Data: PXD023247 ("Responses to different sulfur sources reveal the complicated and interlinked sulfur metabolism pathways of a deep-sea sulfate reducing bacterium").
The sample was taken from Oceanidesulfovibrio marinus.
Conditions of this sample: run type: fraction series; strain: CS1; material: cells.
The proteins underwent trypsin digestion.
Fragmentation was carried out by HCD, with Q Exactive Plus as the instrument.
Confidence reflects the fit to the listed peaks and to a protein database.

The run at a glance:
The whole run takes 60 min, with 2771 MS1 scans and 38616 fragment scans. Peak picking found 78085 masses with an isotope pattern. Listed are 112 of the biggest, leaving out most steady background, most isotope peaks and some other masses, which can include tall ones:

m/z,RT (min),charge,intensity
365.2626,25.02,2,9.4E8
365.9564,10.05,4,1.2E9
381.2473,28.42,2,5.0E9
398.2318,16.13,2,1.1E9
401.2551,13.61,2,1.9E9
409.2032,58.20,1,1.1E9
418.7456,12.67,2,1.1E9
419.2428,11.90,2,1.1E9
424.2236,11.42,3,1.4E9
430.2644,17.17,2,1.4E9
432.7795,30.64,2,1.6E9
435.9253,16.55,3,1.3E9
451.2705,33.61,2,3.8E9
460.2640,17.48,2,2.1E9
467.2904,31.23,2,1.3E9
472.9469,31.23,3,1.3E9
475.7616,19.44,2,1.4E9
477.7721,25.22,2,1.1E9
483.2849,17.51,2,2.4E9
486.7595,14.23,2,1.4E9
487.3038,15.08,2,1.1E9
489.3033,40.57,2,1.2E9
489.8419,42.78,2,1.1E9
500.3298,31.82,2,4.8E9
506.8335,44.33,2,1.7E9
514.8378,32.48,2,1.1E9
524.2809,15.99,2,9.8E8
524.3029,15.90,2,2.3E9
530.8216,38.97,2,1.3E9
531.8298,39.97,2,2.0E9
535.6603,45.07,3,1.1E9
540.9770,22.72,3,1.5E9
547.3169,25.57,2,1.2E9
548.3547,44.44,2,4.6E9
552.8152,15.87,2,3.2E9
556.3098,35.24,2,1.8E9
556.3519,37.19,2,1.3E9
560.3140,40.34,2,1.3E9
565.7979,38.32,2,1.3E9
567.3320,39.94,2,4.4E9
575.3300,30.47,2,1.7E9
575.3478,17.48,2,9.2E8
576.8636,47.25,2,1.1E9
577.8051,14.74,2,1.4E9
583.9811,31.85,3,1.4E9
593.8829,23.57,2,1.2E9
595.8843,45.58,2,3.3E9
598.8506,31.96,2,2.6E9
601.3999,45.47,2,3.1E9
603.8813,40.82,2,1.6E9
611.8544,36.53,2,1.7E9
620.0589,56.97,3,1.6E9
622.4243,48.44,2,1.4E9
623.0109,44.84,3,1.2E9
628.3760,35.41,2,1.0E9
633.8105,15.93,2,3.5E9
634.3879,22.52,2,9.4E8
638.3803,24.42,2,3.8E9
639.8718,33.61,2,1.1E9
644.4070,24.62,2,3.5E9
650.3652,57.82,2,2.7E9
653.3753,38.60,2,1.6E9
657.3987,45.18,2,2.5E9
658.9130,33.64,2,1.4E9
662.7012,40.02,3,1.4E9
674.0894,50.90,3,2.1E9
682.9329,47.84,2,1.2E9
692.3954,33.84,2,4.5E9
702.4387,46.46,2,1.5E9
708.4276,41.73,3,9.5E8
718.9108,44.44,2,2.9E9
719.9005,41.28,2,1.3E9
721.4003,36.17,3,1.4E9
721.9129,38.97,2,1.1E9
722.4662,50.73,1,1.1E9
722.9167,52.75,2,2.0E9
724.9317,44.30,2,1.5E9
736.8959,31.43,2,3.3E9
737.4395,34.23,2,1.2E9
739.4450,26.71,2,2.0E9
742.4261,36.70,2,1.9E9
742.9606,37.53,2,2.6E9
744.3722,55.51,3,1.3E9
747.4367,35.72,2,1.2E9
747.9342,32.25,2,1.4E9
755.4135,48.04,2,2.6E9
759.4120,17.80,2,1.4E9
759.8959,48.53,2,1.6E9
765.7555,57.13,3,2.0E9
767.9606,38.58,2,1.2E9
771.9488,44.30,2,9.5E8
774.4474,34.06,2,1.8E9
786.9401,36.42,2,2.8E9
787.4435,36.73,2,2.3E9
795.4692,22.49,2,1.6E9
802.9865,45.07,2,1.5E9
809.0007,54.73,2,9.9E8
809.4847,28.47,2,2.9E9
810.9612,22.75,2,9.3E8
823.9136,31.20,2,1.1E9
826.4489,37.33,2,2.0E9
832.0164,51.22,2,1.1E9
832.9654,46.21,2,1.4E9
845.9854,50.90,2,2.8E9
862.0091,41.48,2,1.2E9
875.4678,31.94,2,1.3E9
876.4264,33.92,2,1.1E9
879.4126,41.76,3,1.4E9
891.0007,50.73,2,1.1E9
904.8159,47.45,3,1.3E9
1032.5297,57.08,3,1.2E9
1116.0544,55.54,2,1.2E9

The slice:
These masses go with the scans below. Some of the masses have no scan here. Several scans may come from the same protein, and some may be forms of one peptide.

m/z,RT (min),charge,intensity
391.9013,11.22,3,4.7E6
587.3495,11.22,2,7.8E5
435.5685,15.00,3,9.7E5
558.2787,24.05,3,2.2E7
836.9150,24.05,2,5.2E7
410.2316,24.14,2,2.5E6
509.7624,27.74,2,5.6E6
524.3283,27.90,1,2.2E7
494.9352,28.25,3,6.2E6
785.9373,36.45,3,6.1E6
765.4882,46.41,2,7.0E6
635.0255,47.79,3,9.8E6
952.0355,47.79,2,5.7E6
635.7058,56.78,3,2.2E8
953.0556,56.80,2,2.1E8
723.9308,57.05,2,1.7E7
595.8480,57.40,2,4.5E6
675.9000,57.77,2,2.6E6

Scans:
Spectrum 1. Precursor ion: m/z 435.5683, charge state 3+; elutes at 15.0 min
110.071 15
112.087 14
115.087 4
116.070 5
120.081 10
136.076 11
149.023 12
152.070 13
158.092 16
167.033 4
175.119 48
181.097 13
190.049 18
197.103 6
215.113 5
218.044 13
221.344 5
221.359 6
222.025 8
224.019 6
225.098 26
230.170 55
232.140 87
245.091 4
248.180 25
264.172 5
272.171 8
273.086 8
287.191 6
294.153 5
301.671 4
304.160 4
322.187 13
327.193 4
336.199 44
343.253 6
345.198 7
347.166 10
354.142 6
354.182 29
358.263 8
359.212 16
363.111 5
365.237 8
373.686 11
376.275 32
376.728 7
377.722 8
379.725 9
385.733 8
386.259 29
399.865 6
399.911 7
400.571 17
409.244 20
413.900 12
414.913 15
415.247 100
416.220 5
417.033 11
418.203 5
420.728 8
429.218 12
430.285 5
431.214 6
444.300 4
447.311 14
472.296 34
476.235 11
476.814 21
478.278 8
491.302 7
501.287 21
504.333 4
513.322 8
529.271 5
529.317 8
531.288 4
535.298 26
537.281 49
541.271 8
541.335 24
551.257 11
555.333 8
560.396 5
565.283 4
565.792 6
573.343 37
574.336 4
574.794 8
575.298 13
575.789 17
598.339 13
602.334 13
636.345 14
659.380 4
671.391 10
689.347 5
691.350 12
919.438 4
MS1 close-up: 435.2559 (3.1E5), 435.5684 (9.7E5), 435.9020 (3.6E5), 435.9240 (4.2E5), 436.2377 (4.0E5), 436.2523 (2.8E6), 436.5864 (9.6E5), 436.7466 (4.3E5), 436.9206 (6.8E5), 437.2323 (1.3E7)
Top candidate: (tmt)-GVPDRGFDGR
Estimated confidence: high, 99%
Lower-ranked matches: nothing close
Explained peaks: imm. R-NH3 112.087; imm. F 120.081; y1-NH3+ 158.092; y1+ 175.119; y2-NH3+ 215.113; tag ion 230.170; y2+ 232.140; b1+ 287.191; y3+ 347.166; y6++ 354.182; a2+ 358.263; b5++ 377.722; b2+ 386.259; b8++ 537.281; y5+ 551.257; b9++ 565.792; b4+ 598.339; y6-H2O+ 689.347; y8+ 919.438

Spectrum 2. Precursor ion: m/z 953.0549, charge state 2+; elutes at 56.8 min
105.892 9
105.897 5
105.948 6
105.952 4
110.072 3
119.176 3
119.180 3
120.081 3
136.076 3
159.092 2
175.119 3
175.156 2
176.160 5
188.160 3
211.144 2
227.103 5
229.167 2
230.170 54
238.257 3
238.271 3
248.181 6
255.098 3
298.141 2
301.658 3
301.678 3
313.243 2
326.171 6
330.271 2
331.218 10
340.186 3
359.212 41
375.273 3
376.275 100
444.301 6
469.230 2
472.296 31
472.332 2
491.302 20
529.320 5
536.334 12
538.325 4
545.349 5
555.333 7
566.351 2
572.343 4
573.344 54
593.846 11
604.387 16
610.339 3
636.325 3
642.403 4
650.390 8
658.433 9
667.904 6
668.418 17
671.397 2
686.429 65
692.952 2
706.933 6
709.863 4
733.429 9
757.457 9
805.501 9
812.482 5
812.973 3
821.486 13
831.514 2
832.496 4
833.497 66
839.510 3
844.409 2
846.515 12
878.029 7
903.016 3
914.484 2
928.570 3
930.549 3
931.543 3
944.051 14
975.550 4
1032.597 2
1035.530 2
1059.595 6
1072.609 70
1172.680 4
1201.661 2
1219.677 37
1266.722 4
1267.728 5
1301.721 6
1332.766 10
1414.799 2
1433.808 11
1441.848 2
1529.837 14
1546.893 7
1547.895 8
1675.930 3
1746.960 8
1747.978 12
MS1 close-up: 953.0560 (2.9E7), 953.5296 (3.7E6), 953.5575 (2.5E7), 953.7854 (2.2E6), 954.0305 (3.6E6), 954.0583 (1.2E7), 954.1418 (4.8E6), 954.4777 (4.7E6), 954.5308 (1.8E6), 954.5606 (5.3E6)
Top candidate: (tmt)-ELTIFPELEIDK(tmt)
Estimated confidence: high, 99%
Lower-ranked matches: nothing close
Explained peaks: imm. F 120.081; internal-PE 227.103; tag ion 230.170; a1+ 331.218; internal-PEL 340.186; b1+ 359.212; y1+ 376.275; a2+ 444.301; internal-PELE 469.230; b2+ 472.296; y2+ 491.302; a3+ 545.349; b3-H2O+ 555.333; b3+ 573.344; y3+ 604.387; y8++ 610.339; a4+ 658.433; b4-H2O+ 668.418; b4+ 686.429; y4+ 733.429; a5+ 805.501; b5+ 833.497; y5+ 846.515; b6+ 930.549; prec-H2O++ 944.051; y6+ 975.550; b7+ 1059.595; y7+ 1072.609; b8+ 1172.680; y8-H2O+ 1201.661; y8+ 1219.677; b9+ 1301.721; y9+ 1332.766; b10+ 1414.799; y10+ 1433.808; b11+ 1529.837; y11+ 1546.893; y11+ isotope 1547.895

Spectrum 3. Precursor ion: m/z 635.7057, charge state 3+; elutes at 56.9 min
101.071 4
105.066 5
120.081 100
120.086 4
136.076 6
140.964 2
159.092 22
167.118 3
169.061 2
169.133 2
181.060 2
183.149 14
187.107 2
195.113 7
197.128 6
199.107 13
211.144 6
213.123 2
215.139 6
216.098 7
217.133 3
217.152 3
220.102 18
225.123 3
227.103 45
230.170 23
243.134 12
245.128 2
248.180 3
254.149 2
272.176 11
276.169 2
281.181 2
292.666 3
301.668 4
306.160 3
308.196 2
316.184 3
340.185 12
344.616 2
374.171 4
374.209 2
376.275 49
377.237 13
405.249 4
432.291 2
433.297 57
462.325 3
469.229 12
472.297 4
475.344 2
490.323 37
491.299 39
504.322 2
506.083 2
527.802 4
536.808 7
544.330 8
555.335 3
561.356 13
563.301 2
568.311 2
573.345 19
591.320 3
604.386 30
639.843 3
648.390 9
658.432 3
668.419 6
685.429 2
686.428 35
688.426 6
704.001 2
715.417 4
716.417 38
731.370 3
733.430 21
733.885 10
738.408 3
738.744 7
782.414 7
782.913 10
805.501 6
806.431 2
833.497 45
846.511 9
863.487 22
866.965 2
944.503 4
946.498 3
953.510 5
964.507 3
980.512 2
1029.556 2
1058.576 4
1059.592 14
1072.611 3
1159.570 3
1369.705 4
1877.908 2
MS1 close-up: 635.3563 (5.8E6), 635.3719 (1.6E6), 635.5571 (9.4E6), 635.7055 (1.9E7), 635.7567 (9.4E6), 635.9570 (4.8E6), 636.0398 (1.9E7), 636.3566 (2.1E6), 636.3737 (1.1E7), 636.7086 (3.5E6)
Same neutral mass as scan 2, in a different charge state and at about the same time. The peaks in common include scan 2's b5+, b7+, y1+, y2+, y3+, y4+, y5+ and y7+.
Top candidate: (tmt)-ELTIFPELEIDK(tmt)
Estimated confidence: high, 99%
Lower-ranked matches: nothing close
Explained peaks: imm. F 120.081; tag ion 230.170; internal-PEL 340.185; internal-FPE 374.171; y1+ 376.275; internal-PELE 469.229; b2+ 472.297; y2+ 491.299; y7-H2O++ 527.802; y7++ 536.808; b3-H2O+ 555.335; b3+ 573.345; y3+ 604.386; a4+ 658.432; b4-H2O+ 668.419; b4+ 686.428; y4-H2O+ 715.417; y4+ 733.430; a5+ 805.501; b5+ 833.497; y5+ 846.511; b7+ 1059.592; y7+ 1072.611

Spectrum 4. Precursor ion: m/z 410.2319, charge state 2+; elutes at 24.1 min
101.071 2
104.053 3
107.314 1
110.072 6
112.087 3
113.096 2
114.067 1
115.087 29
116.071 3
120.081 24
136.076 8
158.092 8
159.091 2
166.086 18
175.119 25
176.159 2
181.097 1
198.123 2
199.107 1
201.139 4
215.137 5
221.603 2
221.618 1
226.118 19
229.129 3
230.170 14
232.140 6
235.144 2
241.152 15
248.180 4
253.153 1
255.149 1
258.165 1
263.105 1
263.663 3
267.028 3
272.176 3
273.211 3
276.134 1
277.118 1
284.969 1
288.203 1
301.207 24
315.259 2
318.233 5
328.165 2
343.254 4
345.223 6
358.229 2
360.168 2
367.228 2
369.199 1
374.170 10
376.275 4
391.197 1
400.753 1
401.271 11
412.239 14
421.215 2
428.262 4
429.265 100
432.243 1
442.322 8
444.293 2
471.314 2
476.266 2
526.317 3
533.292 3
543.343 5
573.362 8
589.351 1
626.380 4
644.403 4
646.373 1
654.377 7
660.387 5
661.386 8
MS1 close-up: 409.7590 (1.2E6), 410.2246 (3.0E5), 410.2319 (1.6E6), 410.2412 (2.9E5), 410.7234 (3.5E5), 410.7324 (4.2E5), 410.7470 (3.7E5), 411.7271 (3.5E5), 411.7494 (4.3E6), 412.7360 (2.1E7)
Top candidate: not identified

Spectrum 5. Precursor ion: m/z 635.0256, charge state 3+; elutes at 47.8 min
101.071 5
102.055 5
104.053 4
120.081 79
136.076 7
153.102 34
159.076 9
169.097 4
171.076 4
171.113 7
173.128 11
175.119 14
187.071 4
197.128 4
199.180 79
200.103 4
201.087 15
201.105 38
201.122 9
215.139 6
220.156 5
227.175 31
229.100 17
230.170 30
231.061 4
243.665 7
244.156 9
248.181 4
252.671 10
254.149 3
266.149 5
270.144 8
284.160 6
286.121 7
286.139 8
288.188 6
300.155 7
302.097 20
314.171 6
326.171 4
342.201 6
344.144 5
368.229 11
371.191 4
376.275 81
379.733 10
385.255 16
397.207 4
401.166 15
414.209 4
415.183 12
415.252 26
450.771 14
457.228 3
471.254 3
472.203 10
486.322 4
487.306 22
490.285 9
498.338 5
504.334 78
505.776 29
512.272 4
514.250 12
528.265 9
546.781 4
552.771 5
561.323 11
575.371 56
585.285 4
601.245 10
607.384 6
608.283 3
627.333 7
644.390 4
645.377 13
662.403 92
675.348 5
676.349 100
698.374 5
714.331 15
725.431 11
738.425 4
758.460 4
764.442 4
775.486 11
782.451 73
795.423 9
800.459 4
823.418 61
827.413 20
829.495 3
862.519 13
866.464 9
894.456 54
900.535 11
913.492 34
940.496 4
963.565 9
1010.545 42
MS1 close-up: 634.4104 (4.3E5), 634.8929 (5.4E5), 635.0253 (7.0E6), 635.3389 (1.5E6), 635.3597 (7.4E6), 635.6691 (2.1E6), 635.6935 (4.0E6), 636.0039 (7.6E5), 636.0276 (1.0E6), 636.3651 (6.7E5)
Top candidate: IIDDAVAELTSLSAQK(tmt)
Estimated confidence: high, 99%
Lower-ranked matches: nothing close
Explained peaks: imm. Q 101.071; imm. E 102.055; a2+ 199.180; b2+ 227.175; tag ion 230.170; y2-NH3++ 244.156; y2++ 252.671; internal-DAV 286.139; y3++ 288.188; internal-VAE 300.155; internal-DDA 302.097; internal-AEL 314.171; b3+ 342.201; internal-IDD 344.144; internal-AVAE 371.191; y1+ 376.275; y5-NH3++ 379.733; internal-DDAV 401.166; internal-IDDA 415.183; internal-LTSL 415.252; b4+ 457.228; y2-H2O+ 486.322; y2-NH3+ 487.306; y2+ 504.334; b5+ 528.265; y3+ 575.371; b6+ 627.333; y4-H2O+ 644.390; y4-NH3+ 645.377; y4+ 662.403; b7+ 698.374; y5-NH3+ 758.460; y5+ 775.486; b8+ 827.413; y6+ 862.519; b9+ 940.496; y7+ 963.565

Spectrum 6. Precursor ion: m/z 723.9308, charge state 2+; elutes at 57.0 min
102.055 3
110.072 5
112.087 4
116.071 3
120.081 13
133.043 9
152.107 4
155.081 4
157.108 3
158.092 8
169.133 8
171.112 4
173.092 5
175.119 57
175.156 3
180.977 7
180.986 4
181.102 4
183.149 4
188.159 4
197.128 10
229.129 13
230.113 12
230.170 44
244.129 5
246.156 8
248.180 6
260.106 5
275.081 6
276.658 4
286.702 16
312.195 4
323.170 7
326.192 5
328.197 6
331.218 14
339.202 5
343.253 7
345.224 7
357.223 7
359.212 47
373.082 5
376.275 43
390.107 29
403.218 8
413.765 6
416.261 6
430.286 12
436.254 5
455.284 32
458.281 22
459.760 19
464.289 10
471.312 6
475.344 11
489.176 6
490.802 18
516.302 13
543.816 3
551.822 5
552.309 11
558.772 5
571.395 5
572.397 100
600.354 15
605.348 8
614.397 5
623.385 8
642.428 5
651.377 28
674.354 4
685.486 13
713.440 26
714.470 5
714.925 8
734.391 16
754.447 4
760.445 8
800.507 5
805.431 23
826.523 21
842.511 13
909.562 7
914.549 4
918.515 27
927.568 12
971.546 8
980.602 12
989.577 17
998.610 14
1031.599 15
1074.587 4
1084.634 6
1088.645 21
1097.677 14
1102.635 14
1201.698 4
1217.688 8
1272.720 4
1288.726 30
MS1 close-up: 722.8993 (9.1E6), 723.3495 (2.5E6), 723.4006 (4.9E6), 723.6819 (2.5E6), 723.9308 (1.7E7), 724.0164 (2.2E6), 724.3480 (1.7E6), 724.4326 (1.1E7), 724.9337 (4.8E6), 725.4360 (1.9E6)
Top candidate: (tmt)-EVFEALLAVAR
Estimated confidence: high, 99%
Lower-ranked matches: nothing close
Explained peaks: imm. E 102.055; imm. R-NH3 112.087; imm. F 120.081; y1-H2O+ 157.108; y1-NH3+ 158.092; y1+ 175.119; y2-NH3+ 229.129; tag ion 230.170; y2+ 246.156; y3-NH3+ 328.197; a1+ 331.218; y3+ 345.224; b1+ 359.212; y4+ 416.261; a2+ 430.286; b2+ 458.281; b3+ 605.348; y6+ 642.428; prec-H2O++ 714.925; b4+ 734.391; b5+ 805.431; y8+ 842.511; b6+ 918.515; y9+ 989.577; b7+ 1031.599; y10+ 1088.645; b8+ 1102.635; b9+ 1201.698

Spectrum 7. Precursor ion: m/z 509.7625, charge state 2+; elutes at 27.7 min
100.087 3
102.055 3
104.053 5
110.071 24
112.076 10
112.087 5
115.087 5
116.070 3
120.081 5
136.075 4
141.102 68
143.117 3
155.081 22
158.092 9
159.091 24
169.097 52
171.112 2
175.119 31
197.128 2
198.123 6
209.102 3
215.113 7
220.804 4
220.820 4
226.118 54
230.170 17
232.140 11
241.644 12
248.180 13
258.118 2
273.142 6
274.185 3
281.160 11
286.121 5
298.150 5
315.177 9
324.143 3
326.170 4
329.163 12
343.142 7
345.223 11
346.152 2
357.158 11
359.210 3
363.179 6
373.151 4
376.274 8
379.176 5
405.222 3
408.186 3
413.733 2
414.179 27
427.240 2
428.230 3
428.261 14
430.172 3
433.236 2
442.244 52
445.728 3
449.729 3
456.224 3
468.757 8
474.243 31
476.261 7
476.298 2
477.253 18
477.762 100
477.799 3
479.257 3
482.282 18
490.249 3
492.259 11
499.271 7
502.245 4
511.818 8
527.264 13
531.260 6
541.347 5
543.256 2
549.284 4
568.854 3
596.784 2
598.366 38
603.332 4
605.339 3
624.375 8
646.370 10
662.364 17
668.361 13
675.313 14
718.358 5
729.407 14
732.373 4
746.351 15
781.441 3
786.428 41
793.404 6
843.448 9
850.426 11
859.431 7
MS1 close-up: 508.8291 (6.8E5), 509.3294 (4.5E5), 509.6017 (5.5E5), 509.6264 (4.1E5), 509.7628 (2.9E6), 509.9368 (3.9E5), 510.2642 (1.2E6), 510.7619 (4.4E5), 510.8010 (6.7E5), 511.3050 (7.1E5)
Top candidate: not identified

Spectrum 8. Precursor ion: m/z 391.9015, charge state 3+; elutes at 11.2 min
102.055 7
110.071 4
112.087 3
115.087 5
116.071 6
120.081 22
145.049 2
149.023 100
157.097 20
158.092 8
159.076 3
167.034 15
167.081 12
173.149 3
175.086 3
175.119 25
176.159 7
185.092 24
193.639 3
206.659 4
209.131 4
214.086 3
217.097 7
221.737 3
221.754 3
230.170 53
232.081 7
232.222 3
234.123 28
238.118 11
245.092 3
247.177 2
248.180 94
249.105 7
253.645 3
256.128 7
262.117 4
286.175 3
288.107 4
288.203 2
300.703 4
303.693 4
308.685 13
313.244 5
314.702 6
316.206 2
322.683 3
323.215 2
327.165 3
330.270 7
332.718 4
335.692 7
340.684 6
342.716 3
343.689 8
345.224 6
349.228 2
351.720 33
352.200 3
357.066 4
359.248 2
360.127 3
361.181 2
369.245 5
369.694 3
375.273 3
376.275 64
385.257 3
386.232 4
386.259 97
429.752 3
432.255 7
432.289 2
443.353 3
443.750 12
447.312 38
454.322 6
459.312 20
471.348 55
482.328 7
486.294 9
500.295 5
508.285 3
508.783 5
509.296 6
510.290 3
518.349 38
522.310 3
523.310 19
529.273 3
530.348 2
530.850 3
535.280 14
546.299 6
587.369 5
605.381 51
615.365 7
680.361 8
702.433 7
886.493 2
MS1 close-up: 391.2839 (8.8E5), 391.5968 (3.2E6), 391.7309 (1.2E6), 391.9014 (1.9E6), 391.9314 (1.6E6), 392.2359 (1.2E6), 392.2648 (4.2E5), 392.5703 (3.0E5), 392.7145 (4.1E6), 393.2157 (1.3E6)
Top candidate: (tmt)-RLENSGLR
Estimated confidence: fairly high, 90%
Lower-ranked matches: nothing close
Explained peaks: imm. E 102.055; imm. R-NH3 112.087; y1-NH3+ 158.092; y1+ 175.119; b1++ 193.639; tag ion 230.170; y2+ 288.203; b3++ 314.702; y3+ 345.224; y4+ 432.255; b6++ 443.750; b2-NH3+ 482.328; b7++ 500.295; y5-NH3+ 529.273; y5+ 546.299; b6+ 886.493

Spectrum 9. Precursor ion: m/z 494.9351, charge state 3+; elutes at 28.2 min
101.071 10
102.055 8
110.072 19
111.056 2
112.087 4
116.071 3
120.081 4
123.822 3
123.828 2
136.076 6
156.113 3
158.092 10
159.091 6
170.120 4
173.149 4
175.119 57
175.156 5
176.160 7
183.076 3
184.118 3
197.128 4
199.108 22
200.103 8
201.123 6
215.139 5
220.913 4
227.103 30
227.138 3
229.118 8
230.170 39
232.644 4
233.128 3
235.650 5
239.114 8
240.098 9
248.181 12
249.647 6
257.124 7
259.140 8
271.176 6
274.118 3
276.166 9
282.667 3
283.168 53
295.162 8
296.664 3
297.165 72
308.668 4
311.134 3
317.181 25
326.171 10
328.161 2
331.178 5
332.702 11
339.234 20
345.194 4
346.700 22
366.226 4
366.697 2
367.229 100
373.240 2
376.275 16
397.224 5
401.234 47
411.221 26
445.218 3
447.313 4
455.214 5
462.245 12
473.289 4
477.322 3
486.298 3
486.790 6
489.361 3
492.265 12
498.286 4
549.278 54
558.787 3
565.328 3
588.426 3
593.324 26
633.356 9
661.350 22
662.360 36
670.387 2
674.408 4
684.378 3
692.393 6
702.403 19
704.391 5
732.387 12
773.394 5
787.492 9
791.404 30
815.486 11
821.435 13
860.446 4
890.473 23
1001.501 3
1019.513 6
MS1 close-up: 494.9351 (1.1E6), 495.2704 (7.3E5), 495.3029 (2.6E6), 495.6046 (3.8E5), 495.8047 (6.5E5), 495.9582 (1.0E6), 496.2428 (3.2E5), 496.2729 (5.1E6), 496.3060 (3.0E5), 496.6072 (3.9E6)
Top candidate: (tmt)-HPEVEISWTR
Estimated confidence: high, 99%
Lower-ranked matches: nothing close
Explained peaks: imm. E 102.055; imm. H 110.072; imm. R-NH3 112.087; y1-NH3+ 158.092; imm. W 159.091; y1+ 175.119; b1++ 184.118; internal-PE-CO 199.108; internal-IS 201.123; internal-PE 227.103; internal-EV 229.118; tag ion 230.170; b2++ 232.644; y2-NH3+ 259.140; internal-SW 274.118; y2+ 276.166; b3++ 297.165; internal-PEV 326.171; a1+ 339.234; b4++ 346.700; b1+ 367.229; b5++ 411.221; y3-NH3+ 445.218; internal-PEVE 455.214; y3+ 462.245; y4+ 549.278; y9++ 558.787; a3+ 565.328; b3+ 593.324; y5+ 662.360; b4+ 692.393; y6-H2O+ 773.394; y6+ 791.404; b5+ 821.435; y7+ 890.473; y8-H2O+ 1001.501; y8+ 1019.513

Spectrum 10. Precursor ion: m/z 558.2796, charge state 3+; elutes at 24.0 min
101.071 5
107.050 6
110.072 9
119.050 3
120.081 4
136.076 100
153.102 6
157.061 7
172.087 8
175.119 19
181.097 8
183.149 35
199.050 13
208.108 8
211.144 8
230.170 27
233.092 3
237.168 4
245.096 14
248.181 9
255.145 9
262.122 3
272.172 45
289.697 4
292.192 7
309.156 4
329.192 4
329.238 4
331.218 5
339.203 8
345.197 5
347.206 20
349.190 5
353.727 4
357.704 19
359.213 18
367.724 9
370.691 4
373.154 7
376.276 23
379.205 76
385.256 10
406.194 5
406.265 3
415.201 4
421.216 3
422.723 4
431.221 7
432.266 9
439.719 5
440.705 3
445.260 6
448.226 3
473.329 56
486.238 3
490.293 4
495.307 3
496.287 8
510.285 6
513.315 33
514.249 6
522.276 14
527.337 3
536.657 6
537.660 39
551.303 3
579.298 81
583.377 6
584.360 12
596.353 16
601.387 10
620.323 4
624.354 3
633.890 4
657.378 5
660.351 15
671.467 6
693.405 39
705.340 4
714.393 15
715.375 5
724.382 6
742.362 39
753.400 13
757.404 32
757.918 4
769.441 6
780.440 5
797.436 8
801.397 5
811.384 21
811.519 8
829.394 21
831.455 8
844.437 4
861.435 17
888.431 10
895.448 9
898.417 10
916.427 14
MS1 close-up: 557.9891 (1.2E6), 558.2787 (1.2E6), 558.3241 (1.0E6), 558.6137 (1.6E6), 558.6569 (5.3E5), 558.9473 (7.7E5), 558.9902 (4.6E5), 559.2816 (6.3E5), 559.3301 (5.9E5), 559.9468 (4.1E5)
Top candidate: (tmt)-EYGYSSPM(ox)QIPR
Estimated confidence: high, 99%
Lower-ranked matches: nothing close
Explained peaks: imm. Q 101.071; imm. Y 136.076; y1+ 175.119; internal-IP-CO 183.149; internal-IP 211.144; tag ion 230.170; internal-PM(ox) 245.096; y2-NH3+ 255.145; y2+ 272.172; a1+ 331.218; internal-QIP 339.203; y6-CH4SO++ 347.206; b1+ 359.213; y6-NH3++ 370.691; internal-PM(ox)Q 373.154; y6++ 379.205; y3+ 385.256; y7++ 422.723; internal-PM(ox)QI 486.238; y4-H2O+ 495.307; y4-NH3+ 496.287; y4+ 513.315; b2+ 522.276; a3+ 551.303; b3+ 579.298; y5-CH4SO+ 596.353; y5+ 660.351; y6-CH4SO+ 693.405; b4+ 742.362; y6+ 757.404; y7-CH4SO+ 780.440; a5+ 801.397; b5-H2O+ 811.384; b5+ 829.394; y7+ 844.437; a6+ 888.431; b6-H2O+ 898.417; b6+ 916.427

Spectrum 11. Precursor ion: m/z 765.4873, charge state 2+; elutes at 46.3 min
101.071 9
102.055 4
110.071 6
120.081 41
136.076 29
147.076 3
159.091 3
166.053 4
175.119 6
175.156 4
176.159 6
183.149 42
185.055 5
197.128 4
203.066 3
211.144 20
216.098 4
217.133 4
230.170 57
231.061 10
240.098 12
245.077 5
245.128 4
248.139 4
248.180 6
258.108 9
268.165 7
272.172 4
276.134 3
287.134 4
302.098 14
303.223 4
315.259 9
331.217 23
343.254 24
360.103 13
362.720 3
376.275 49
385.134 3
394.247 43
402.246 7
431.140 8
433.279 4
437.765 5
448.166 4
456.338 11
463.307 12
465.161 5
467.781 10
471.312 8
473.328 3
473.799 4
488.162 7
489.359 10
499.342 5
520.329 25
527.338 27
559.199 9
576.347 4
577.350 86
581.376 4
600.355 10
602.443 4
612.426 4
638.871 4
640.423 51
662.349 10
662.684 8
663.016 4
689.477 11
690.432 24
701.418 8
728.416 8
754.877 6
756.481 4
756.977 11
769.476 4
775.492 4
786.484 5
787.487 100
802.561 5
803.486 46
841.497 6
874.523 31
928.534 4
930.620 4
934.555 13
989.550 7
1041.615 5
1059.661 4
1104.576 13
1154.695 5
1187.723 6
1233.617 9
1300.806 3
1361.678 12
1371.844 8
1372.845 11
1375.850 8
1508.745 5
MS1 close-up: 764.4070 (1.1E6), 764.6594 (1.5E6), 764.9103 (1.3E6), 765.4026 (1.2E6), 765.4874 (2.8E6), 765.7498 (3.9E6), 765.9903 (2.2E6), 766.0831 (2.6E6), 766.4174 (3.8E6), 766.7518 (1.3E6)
Top candidate: (tmt)-LQEQLSLLK(tmt)
Estimated confidence: high, 99%
Lower-ranked matches: nothing close
Explained peaks: imm. Q 101.071; imm. E 102.055; tag ion 230.170; a1+ 315.259; b1+ 343.254; y1+ 376.275; b2+ 471.312; y2+ 489.359; b3+ 600.355; y3+ 602.443; y4+ 689.477; b4+ 728.416; prec-H2O++ 756.481; prec-NH3++ 756.977; y5+ 802.561; b5+ 841.497; b6+ 928.534; y6+ 930.620; b7+ 1041.615; y7+ 1059.661; b8+ 1154.695; y8+ 1187.723

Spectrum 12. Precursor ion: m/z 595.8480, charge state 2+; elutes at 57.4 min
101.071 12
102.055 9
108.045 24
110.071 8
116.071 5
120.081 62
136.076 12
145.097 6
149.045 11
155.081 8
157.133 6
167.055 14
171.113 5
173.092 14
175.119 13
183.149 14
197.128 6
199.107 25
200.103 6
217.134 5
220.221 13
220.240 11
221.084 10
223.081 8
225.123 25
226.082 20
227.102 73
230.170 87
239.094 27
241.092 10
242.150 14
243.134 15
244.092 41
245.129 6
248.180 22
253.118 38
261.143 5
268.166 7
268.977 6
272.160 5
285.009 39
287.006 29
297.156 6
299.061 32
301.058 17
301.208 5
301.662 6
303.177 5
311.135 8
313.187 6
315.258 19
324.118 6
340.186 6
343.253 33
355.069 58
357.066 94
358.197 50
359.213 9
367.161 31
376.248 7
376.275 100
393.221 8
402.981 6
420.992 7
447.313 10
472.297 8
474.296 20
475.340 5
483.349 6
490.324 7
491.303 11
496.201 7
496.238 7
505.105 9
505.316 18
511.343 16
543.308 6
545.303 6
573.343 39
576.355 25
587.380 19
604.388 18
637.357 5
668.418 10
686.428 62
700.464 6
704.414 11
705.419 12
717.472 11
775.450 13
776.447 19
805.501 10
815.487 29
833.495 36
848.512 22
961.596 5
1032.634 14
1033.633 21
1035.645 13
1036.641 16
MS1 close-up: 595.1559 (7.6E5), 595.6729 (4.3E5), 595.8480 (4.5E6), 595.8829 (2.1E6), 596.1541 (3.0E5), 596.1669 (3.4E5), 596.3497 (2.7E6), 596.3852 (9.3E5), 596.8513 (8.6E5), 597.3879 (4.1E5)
Relative to scan 2, this peptide measures about 714.41 Da lighter. Recurring here: scan 2's b1+, b2+, b3+, b4+ and b5+. Shifted by that mass: scan 2's y6+ to 261.143 (y2+ here), y7+ to 358.197 (y3+ here).
Top candidate: (tmt)-ELTIFPEL
Estimated confidence: high, 98%
Lower-ranked matches: nothing close
Explained peaks: imm. E 102.055; imm. F 120.081; tag ion 230.170; y2-H2O+ 243.134; y2+ 261.143; y3-H2O+ 340.186; y3+ 358.197; b1+ 359.213; b2+ 472.297; b3+ 573.343; b4-H2O+ 668.418; b4+ 686.428; a5+ 805.501; b5-H2O+ 815.487; b5+ 833.495

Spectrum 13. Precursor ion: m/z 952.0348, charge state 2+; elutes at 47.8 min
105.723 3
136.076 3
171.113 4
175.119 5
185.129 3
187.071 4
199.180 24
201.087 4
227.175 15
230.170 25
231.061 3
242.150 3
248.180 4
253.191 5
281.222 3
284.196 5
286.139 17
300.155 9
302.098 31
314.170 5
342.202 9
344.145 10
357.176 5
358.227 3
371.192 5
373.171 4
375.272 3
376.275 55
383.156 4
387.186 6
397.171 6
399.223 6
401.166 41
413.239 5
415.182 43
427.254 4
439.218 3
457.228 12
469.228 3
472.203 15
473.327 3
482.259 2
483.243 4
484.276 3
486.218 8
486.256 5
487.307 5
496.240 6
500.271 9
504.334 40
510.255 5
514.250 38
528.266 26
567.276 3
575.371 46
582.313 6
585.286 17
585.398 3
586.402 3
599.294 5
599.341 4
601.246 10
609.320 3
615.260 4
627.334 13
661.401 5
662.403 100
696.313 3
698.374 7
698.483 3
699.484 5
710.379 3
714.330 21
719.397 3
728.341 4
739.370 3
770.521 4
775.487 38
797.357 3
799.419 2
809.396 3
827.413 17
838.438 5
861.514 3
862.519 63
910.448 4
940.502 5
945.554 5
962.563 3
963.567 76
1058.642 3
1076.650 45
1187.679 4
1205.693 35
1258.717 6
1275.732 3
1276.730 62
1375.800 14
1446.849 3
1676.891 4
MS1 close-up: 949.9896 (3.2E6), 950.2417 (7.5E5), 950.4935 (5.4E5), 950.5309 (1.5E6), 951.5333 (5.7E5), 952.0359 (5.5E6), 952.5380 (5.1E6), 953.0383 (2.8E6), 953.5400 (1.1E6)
Same neutral mass as scan 5, at another charge and at about the same time. Shared peaks include that scan's b9+, y1+, y2+, y3+, y4+, y5+, y6+ and y7+.
Top candidate: IIDDAVAELTSLSAQK(tmt)
Estimated confidence: high, 99%
Lower-ranked matches: nothing close
Explained peaks: internal-AV 171.113; internal-DA 187.071; a2+ 199.180; internal-AE 201.087; b2+ 227.175; tag ion 230.170; internal-DD 231.061; internal-AVA 242.150; internal-DAV 286.139; internal-VAE 300.155; internal-DDA 302.098; internal-AEL 314.170; b3+ 342.202; internal-IDD 344.145; internal-DAVA 357.176; internal-AVAE 371.192; y1+ 376.275; internal-DDAV 401.166; internal-VAEL 413.239; internal-IDDA 415.182; b4-H2O+ 439.218; b4+ 457.228; y2-NH3+ 487.307; a5+ 500.271; y2+ 504.334; b5-H2O+ 510.255; b5+ 528.266; y3+ 575.371; a6+ 599.341; b6-H2O+ 609.320; b6+ 627.334; y4+ 662.403; b7+ 698.374; y5+ 775.487; a8+ 799.419; b8-H2O+ 809.396; b8+ 827.413; y6+ 862.519; b9+ 940.502; y7-H2O+ 945.554; y7+ 963.567; y8-H2O+ 1058.642; y8+ 1076.650; y9-H2O+ 1187.679; y9+ 1205.693; y10-H2O+ 1258.717; y10+ 1276.730; y11+ 1375.800; y14+ 1676.891

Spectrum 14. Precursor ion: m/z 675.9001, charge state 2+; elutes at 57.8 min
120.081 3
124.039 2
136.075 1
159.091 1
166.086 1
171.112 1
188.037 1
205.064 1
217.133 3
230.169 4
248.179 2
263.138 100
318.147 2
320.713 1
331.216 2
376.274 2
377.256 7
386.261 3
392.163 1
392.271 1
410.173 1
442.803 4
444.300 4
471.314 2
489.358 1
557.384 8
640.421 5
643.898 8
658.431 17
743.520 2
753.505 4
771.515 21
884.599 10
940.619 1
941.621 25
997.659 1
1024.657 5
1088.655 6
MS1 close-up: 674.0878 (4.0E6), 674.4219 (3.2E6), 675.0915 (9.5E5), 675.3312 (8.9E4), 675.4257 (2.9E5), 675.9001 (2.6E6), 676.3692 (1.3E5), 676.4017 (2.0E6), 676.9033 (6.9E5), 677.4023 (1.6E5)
Top candidate: (tmt)-TLLTLLGM(ox)PF
Estimated confidence: high, 99%
Lower-ranked matches: nothing close
Explained peaks: imm. F 120.081; y1+ 166.086; internal-LG 171.112; internal-GM(ox) 205.064; tag ion 230.169; y2+ 263.138; internal-LGM(ox) 318.147; b1+ 331.216; y3-H2O+ 392.163; y3+ 410.173; b2+ 444.300; b3+ 557.384; b4-H2O+ 640.421; prec-CH4SO++ 643.898; b4+ 658.431; a5+ 743.520; b5-H2O+ 753.505; b5+ 771.515; b6+ 884.599; b7+ 941.621; b8-CH4SO+ 1024.657; b8+ 1088.655

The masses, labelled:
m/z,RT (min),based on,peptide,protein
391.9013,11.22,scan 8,(tmt)-RLENSGLR,histidine kinase (A0ABX6NJK1)
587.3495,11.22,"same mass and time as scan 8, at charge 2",(tmt)-RLENSGLR,histidine kinase (A0ABX6NJK1)
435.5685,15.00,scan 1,(tmt)-GVPDRGFDGR,rplE
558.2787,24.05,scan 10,(tmt)-EYGYSSPM(ox)QIPR,rplE
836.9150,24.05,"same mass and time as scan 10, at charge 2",(tmt)-EYGYSSPM(ox)QIPR,rplE
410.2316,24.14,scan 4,no label,-
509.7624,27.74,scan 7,no label,-
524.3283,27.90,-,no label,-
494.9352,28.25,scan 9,(tmt)-HPEVEISWTR,Extracellular solute-binding protein (A0ABX6NAG5)
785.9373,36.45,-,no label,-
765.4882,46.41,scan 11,(tmt)-LQEQLSLLK(tmt),histidine kinase (A0ABX6NJK1)
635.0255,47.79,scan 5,IIDDAVAELTSLSAQK(tmt),rplE
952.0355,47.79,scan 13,IIDDAVAELTSLSAQK(tmt),rplE
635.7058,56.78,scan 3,(tmt)-ELTIFPELEIDK(tmt),rplE
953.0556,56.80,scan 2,(tmt)-ELTIFPELEIDK(tmt),rplE
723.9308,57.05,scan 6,(tmt)-EVFEALLAVAR,Extracellular solute-binding protein (A0ABX6NAG5)
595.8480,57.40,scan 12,(tmt)-ELTIFPEL,rplE
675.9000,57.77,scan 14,(tmt)-TLLTLLGM(ox)PF,rplE

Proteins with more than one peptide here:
- Scans 1, 2, 3, 5, 10, 12, 13 and 14: 6 peptides of Large ribosomal subunit protein uL5 (rplE, A0A6P1ZE47). These scans cover residues 19-30, 49-64, 116-125, 134-145 and 168-177 of its 179 residues.
- Scans 6 and 9: 2 peptides of Extracellular solute-binding protein (E8L03_00970, A0ABX6NAG5). These scans cover residues 34-43 and 190-200 of its 388 residues.
- Scans 8 and 11: 2 peptides of histidine kinase (E8L03_15280, A0ABX6NJK1). These scans cover residues 140-147 and 168-176 of its 803 residues.